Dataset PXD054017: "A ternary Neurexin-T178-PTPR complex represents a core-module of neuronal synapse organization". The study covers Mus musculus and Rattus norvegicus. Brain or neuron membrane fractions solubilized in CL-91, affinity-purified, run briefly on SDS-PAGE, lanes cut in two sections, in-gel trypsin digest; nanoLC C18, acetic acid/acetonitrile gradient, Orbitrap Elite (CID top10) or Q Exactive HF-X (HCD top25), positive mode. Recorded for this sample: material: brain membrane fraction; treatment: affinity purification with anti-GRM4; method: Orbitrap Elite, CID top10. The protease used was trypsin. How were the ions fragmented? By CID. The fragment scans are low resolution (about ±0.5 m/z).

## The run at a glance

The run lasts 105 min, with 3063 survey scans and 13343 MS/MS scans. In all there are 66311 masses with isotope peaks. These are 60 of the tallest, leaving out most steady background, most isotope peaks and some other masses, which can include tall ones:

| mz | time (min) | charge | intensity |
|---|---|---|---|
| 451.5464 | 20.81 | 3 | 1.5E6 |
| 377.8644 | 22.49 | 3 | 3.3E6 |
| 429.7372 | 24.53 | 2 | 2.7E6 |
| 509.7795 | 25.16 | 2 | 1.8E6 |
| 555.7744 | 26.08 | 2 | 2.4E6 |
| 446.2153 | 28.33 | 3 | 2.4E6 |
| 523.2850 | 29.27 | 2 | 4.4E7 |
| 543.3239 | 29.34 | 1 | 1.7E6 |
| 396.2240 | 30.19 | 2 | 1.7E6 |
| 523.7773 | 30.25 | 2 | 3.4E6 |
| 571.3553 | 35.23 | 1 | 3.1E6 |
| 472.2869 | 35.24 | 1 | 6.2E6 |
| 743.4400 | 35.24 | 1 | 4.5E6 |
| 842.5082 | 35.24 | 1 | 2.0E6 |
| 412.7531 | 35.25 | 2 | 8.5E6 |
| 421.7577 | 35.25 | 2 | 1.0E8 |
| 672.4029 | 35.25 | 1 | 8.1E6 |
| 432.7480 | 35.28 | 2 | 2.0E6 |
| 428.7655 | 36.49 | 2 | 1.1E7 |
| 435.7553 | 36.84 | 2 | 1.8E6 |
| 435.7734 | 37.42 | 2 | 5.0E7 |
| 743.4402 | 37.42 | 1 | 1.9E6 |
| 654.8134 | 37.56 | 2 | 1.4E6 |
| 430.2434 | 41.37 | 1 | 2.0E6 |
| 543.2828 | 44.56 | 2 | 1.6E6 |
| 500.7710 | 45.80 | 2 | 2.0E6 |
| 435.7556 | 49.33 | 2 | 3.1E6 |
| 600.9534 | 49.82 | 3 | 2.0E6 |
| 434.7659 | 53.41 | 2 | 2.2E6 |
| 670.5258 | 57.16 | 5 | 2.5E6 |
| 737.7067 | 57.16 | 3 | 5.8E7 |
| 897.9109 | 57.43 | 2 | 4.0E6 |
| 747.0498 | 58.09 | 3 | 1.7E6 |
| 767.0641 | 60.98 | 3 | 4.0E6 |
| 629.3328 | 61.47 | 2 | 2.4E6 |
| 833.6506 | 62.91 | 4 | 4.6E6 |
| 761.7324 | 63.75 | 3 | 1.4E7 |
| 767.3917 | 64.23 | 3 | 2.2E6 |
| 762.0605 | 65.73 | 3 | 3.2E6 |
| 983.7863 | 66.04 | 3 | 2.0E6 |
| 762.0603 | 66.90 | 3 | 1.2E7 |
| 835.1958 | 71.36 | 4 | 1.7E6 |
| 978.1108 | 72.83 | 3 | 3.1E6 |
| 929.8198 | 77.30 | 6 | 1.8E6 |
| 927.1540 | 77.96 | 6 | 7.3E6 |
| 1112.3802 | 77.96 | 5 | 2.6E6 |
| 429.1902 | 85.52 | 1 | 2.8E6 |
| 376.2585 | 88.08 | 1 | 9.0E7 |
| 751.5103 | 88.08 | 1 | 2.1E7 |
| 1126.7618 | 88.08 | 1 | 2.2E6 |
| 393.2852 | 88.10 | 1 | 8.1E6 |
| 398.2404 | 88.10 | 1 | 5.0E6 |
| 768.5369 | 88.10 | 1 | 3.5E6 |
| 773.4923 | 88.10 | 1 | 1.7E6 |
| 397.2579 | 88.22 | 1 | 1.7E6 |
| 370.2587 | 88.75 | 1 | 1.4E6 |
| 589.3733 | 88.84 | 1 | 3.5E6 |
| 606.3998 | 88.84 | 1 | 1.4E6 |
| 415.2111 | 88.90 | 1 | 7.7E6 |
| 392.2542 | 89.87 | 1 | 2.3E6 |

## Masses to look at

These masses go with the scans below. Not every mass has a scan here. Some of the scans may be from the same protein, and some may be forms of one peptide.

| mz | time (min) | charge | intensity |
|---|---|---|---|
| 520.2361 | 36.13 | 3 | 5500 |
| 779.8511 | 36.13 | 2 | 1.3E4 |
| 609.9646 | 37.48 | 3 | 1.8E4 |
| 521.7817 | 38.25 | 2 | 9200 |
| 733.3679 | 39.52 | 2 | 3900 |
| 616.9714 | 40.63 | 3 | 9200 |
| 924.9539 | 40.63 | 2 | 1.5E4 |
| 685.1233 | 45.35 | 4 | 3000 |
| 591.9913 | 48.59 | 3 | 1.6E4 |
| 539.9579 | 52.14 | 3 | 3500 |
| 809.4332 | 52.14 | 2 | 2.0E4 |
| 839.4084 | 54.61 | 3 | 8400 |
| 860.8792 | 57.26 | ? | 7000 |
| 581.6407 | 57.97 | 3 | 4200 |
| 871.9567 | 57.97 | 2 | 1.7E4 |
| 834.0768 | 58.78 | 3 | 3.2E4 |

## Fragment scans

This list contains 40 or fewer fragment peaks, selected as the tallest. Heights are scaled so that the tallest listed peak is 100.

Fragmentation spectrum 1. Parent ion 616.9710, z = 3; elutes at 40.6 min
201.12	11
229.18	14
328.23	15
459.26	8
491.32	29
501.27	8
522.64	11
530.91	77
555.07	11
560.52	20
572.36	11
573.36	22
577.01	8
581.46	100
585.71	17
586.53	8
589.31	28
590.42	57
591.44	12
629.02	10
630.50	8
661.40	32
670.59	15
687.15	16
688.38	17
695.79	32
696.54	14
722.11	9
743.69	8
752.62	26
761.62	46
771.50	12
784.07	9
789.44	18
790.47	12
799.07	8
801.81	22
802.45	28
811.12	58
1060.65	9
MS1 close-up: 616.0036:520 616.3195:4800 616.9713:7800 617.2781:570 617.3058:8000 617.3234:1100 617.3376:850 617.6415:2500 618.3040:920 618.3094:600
Leading candidate: DIVMTQTPSSQAVSAGEK
Certainty: very strong
Protein: Ig-like domain-containing protein (Igkvl6, F1M1R0, Rattus norvegicus)
Peaks accounted for:
581.46 y12^2+
530.91 b10^2+ or y11^2+
811.12 y16^2+
590.42 y6
761.62 y15^2+
695.79 y14^2+
661.40 y7
491.32 y5
573.36 y6-17
789.44 y8 or b7
688.38 b6
328.23 b3
229.18 b2
771.50 y8-18 or b7-18
591.44 y6 M+1
572.36 y6-18 or y12-18^2+
201.12 a2
1060.65 y11 or b10
459.26 b4
630.50 b12^2+

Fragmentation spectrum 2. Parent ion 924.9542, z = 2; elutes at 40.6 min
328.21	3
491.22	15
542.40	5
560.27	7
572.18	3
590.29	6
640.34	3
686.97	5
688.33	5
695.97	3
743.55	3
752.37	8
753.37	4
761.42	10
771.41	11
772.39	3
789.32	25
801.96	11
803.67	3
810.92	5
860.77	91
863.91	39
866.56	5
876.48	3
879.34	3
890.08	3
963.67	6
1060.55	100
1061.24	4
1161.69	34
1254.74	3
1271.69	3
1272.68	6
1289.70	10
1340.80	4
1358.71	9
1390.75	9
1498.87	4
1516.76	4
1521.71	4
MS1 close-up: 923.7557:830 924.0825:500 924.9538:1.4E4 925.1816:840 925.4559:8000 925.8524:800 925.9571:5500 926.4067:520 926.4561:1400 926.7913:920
The same neutral mass as scan 1, at another charge and at about the same time. Recurring here: that scan's b3, b6, y5, y6, y14^2+ and y16^2+.
Leading candidate: DIVMTQTPSSQAVSAGEK
Certainty: very strong
Protein: Ig-like domain-containing protein (Igkvl6, F1M1R0, Rattus norvegicus)
Peaks accounted for:
1060.55 y11
1161.69 y12
789.32 b7 or y8
491.22 y5
801.96 y16-18^2+
771.41 b7-18 or y8-18
761.42 a7 or y15^2+
1289.70 y13
1390.75 y14
1358.71 b13
752.37 y15-18^2+
560.27 b5
590.29 y6
1272.68 y13-17
810.92 y16^2+
686.97 y14-18^2+
688.33 b6
542.40 b5-18
1516.76 b15
1340.80 b13-18
1521.71 y15
1498.87 b15-18
876.48 y9
695.97 y14^2+
1271.69 y13-18
328.21 b3

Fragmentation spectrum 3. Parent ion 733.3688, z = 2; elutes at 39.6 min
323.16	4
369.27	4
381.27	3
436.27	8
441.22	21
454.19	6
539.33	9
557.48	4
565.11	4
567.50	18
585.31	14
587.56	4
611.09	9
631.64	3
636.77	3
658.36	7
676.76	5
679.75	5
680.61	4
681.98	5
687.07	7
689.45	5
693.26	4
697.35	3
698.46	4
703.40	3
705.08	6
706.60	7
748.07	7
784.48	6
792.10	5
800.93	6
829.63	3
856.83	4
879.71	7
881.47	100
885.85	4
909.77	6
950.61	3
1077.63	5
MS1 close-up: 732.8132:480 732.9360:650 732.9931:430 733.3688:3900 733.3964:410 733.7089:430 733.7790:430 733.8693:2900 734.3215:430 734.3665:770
Leading candidate: LMSGPVPPSAC[+57.0215]PPR
Certainty: very strong
Protein: ELAV-like protein 4 (Elavl4, Q61701, Mus musculus)
Peaks accounted for:
881.47 y8
441.22 y8^2+
567.50 b6-18
585.31 b6
539.33 y10^2+
611.09 y12^2+
784.48 y7
1077.63 y10
369.27 y3
557.48 a6

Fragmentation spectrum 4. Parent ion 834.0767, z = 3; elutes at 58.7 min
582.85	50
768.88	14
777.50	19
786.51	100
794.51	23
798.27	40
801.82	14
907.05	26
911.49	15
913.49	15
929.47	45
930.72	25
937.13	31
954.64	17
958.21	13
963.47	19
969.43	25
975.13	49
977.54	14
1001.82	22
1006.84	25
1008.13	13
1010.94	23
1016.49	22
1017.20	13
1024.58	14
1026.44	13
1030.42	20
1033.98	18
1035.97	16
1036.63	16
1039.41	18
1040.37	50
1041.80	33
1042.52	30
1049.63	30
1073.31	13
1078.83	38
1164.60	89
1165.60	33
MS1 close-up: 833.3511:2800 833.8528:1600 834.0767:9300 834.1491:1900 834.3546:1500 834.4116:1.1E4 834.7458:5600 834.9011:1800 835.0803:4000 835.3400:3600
Leading candidate: DIVMTQGALPNPVPSGESASITC[+57.0215]R
Certainty: weak
Protein: Ig-like domain-containing protein (Igkv2-112l1, A0A0G2K066, Rattus norvegicus), if the peptide is right
Peaks accounted for:
786.51 y15^2+
1164.60 y11
582.85 y11^2+
929.47 b9
1165.60 y11 M+1
907.05 y18^2+
794.51 y7
963.47 y9-17
777.50 y7-17 or y15-18^2+
911.49 b9-18
1026.44 b10

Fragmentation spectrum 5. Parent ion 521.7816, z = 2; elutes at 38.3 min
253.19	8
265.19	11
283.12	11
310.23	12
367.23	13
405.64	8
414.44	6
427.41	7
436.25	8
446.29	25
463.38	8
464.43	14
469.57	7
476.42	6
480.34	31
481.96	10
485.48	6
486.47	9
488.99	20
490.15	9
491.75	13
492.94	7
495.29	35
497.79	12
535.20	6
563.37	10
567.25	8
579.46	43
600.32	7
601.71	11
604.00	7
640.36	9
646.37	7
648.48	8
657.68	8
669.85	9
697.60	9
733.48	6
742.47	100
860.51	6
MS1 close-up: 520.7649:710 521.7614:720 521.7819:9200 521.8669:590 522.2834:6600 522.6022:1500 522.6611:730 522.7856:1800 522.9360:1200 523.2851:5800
Leading candidate: [+27.9949]-SGKYVLGYK
Certainty: moderate
Other possibilities: S[+27.9949]GKYVLGYK [very weak]; SGK[+27.9949]YVLGYK [very weak]
Protein: Large ribosomal subunit protein eL30 (Rpl30, P62889, Mus musculus)
Peaks accounted for, taking the likeliest candidate:
742.47 y6
579.46 y5
480.34 y4
446.29 b4-18
464.43 y8^2+ or b4
367.23 y3
310.23 y2
283.12 b3-18
563.37 b5
436.25 a4 or y7^2+
648.48 a6
733.48 b7

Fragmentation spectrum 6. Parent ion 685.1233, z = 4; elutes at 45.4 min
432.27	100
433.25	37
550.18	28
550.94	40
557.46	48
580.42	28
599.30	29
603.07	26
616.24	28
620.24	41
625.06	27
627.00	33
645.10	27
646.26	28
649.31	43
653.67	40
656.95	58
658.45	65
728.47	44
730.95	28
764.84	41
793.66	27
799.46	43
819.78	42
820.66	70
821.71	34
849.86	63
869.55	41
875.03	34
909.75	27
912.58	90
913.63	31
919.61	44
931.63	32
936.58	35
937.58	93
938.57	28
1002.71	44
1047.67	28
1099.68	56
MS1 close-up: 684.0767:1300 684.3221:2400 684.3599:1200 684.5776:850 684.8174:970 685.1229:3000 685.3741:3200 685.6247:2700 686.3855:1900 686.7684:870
Leading candidate: RIEAEEAIKGLN[+0.9840]GQKPSGATEPITVK
Certainty: moderate
Other possibilities: RIEAEEAIKGLNGQ[+0.9840]KPSGATEPITVK [very weak]
Protein: ELAV-like protein 4 (Elavl4, Q61701, Mus musculus), if the peptide is right
Peaks accounted for, taking the likeliest candidate:
912.58 b8
849.86 y17^2+
1099.68 y11
557.46 y5
1002.71 y10
728.47 b6
799.46 b7
764.84 y15^2+
599.30 b5

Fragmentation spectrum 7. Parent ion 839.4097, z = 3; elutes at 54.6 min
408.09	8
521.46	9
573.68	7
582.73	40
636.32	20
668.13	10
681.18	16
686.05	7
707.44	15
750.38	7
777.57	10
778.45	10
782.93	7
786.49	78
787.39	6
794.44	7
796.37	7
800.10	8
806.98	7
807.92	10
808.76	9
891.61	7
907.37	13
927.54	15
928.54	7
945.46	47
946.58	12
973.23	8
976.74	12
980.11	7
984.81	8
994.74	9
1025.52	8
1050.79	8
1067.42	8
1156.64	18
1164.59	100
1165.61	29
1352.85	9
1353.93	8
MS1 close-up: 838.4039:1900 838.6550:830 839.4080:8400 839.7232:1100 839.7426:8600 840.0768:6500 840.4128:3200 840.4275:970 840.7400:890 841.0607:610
Leading candidate: DIVM[+15.9949]TQGALPNPVPSGESASITC[+57.0215]R
Certainty: strong
Protein: Ig-like domain-containing protein (Igkv2-112l1, A0A0G2K066, Rattus norvegicus)
Peaks accounted for:
1164.59 y11
786.49 y15^2+
945.46 b9
582.73 y11^2+
1165.61 y11 M+1
636.32 y5
1156.64 b11
681.18 y13^2+
927.54 b9-18
707.44 y6
907.37 y18^2+
946.58 b9 M+1
668.13 b13-18^2+
777.57 y15-18^2+
1352.85 b13
1353.93 b13 M+1
1025.52 b10-17
984.81 b20^2+
1067.42 y10
794.44 y7

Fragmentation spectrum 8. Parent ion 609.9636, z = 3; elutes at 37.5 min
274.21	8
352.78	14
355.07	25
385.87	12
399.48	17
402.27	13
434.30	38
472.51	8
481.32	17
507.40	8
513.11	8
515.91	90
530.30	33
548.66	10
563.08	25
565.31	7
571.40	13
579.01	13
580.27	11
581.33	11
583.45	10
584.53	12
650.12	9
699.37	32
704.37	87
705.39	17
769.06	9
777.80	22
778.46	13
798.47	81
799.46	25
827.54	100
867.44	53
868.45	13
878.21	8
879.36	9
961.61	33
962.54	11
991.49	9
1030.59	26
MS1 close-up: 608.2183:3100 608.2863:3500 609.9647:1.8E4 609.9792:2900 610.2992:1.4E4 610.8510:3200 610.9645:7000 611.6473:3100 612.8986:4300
Leading candidate: VRAEDAGVYYC[+71.0371]QQVR
Certainty: strong
Protein: Ig-like domain-containing protein (Igkv2-112l1, A0A0G2K066, Rattus norvegicus)
Peaks accounted for:
827.54 b14^2+
515.91 y7^2+
704.37 y5
798.47 b8
867.44 y6
434.30 y6^2+
961.61 b9
530.30 y4
699.37 b7
1030.59 y7
799.46 b8 M+1
563.08 b10^2+
777.80 b13^2+ or y13-18^2+
705.39 y5 M+1
481.32 b9^2+
352.78 y5^2+
402.27 y3
571.40 b5
868.45 y6 M+1
962.54 b9 M+1
650.12 b11^2+
769.06 b13-18^2+
472.51 b9-18^2+
274.21 y2
565.31 y8^2+

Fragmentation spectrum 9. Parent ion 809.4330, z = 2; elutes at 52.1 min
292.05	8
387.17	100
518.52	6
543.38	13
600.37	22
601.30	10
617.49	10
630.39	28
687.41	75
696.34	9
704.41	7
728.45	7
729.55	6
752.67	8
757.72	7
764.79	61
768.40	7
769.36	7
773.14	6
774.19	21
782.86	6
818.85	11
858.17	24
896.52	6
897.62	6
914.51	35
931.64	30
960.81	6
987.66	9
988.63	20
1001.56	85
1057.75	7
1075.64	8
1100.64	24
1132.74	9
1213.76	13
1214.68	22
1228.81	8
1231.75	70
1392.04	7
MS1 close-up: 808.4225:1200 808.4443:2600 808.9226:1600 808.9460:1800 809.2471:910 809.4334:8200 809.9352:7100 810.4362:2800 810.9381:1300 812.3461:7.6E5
Leading candidate: LIYQVSNLGSGVPDR
Certainty: very strong
Protein: Ig-like domain-containing protein (A0ABK0KZ09, Rattus norvegicus)
Peaks accounted for:
387.17 y3
1001.56 y10
687.41 y7
1231.75 b12
914.51 y9
931.64 b8
630.39 y6
1100.64 y11
600.37 b5-17
1214.68 b12-17
988.63 b9
543.38 y5
1213.76 b12-18
617.49 b5
601.30 b5-17 M+1
696.34 y13^2+
1132.74 b11
1228.81 y12
1075.64 b10
704.41 b6
1057.75 b10-18
896.52 y9-18
518.52 b4

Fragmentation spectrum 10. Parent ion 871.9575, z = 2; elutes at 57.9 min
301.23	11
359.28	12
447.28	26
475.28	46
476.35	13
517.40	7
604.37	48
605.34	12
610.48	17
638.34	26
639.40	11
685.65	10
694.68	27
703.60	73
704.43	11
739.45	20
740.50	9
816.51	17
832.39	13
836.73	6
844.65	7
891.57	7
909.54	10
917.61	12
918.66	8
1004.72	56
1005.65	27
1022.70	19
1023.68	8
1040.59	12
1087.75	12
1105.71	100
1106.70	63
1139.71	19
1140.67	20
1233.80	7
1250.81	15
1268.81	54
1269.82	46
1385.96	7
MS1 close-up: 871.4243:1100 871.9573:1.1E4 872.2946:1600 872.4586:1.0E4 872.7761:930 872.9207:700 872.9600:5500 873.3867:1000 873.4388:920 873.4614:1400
Leading candidate: [-17.0265]-QLIHYTSTLVSGTPSR
Certainty: very strong
Protein: Ig-like domain-containing protein (A0ABK0LM72, Rattus norvegicus)
Peaks accounted for:
1105.71 y11
703.60 y7 or y13^2+
1106.70 y11 M+1
1004.72 y10
1268.81 y12
604.37 y6
475.28 b4
1269.82 y12 M+1
1005.65 y10 M+1
638.34 b5
447.28 a4
739.45 b6
1022.70 b9-18
1139.71 b10
610.48 a5
816.51 y8
1250.81 y12-18
476.35 b4 M+1
359.28 y3
917.61 y9
1087.75 y11-18
605.34 y6 M+1
1040.59 b9
639.40 b5 M+1
909.54 b8-18
740.50 b6 M+1
1023.68 b9-18 M+1
918.66 y9 M+1
517.40 y5

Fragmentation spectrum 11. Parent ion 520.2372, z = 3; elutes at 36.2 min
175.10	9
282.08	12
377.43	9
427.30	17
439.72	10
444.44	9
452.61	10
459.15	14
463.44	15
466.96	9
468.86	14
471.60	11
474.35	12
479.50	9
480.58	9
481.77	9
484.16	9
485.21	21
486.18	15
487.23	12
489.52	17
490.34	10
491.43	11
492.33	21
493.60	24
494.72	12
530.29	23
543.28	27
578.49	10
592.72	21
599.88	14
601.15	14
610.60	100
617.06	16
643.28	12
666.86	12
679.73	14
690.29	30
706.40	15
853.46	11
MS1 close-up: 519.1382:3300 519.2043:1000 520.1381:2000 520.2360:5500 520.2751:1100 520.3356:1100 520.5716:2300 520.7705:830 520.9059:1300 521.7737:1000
Leading candidate: AEDAGVYYC[+57.0215]QQVR
Certainty: very strong
Protein: Ig-like domain-containing protein (Igkv2-112l1, A0A0G2K066, Rattus norvegicus)
Peaks accounted for:
690.29 y5
543.28 b6
530.29 y4
427.30 y6^2+
706.40 b7
679.73 y11^2+
643.28 b11^2+
853.46 y6
175.10 y1

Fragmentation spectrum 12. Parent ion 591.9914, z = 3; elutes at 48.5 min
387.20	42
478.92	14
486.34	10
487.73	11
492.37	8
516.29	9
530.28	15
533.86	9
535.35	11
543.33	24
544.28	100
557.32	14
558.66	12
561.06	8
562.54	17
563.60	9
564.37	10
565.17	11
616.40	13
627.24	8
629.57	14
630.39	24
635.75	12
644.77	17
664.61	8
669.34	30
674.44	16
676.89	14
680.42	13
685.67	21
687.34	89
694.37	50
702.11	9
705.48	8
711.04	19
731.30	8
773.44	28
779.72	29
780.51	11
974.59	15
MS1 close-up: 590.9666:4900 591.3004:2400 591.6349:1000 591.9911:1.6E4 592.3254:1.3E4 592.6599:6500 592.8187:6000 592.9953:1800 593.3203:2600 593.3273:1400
Compared with scan 9, the neutral mass is about 156.10 Da heavier. The peaks in common include that scan's y3, y5, y6 and y7. Moved by the same mass: that scan's b4 to 674.44 (b5 here), b5 to 773.44 (b6 here).
Leading candidate: RLIYQVSNLGSGVPDR
Certainty: very strong
Protein: Ig-like domain-containing protein (A0ABK0KZ09, Rattus norvegicus)
Peaks accounted for:
544.28 b9^2+
687.34 y7
694.37 b13^2+
387.20 y3
669.34 y7-18
773.44 b6
543.33 y5
630.39 y6
674.44 b5
974.59 b8
478.92 b8-18^2+
616.40 b11^2+
487.73 b8^2+
535.35 b9-18^2+
486.34 y4
492.37 y10-18^2+

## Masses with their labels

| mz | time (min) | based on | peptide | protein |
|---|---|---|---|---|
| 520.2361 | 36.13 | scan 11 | AEDAGVYYC[+57.0215]QQVR | Igkv2-112l1 |
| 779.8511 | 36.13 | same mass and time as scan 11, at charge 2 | AEDAGVYYC[+57.0215]QQVR | Igkv2-112l1 |
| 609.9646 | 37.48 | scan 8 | VRAEDAGVYYC[+71.0371]QQVR | Igkv2-112l1 |
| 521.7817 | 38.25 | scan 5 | [+27.9949]-SGKYVLGYK (site uncertain) | Rpl30 |
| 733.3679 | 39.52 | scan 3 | LMSGPVPPSAC[+57.0215]PPR | Elavl4 |
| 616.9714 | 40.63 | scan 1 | DIVMTQTPSSQAVSAGEK | Igkvl6 |
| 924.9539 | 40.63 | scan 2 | DIVMTQTPSSQAVSAGEK | Igkvl6 |
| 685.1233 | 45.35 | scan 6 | RIEAEEAIKGLN[+0.9840]GQKPSGATEPITVK (uncertain) | Elavl4, if the peptide is right |
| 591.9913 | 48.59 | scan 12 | RLIYQVSNLGSGVPDR | Ig-like domain-containing protein (A0ABK0KZ09) |
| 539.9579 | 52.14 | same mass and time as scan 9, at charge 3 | LIYQVSNLGSGVPDR | Ig-like domain-containing protein (A0ABK0KZ09) |
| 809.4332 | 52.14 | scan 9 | LIYQVSNLGSGVPDR | Ig-like domain-containing protein (A0ABK0KZ09) |
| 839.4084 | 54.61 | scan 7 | DIVM[+15.9949]TQGALPNPVPSGESASITC[+57.0215]R | Igkv2-112l1 |
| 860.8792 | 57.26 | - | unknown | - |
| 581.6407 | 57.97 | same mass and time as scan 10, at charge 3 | [-17.0265]-QLIHYTSTLVSGTPSR | Ig-like domain-containing protein (A0ABK0LM72) |
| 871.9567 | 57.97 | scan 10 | [-17.0265]-QLIHYTSTLVSGTPSR | Ig-like domain-containing protein (A0ABK0LM72) |
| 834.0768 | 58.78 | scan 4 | DIVMTQGALPNPVPSGESASITC[+57.0215]R (uncertain) | Igkv2-112l1, if the peptide is right |

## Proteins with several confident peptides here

- Scans 7, 8 and 11: 3 peptides of Ig-like domain-containing protein (Igkv2-112l1, A0A0G2K066, Rattus norvegicus). These scans cover residues 1-24 and 83-97 of its 102 residues. Scan 4 may belong here too.
- Scans 9 and 12: 2 peptides of Ig-like domain-containing protein (A0ABK0KZ09, Rattus norvegicus). These scans cover residues 58-73 of its 127 residues.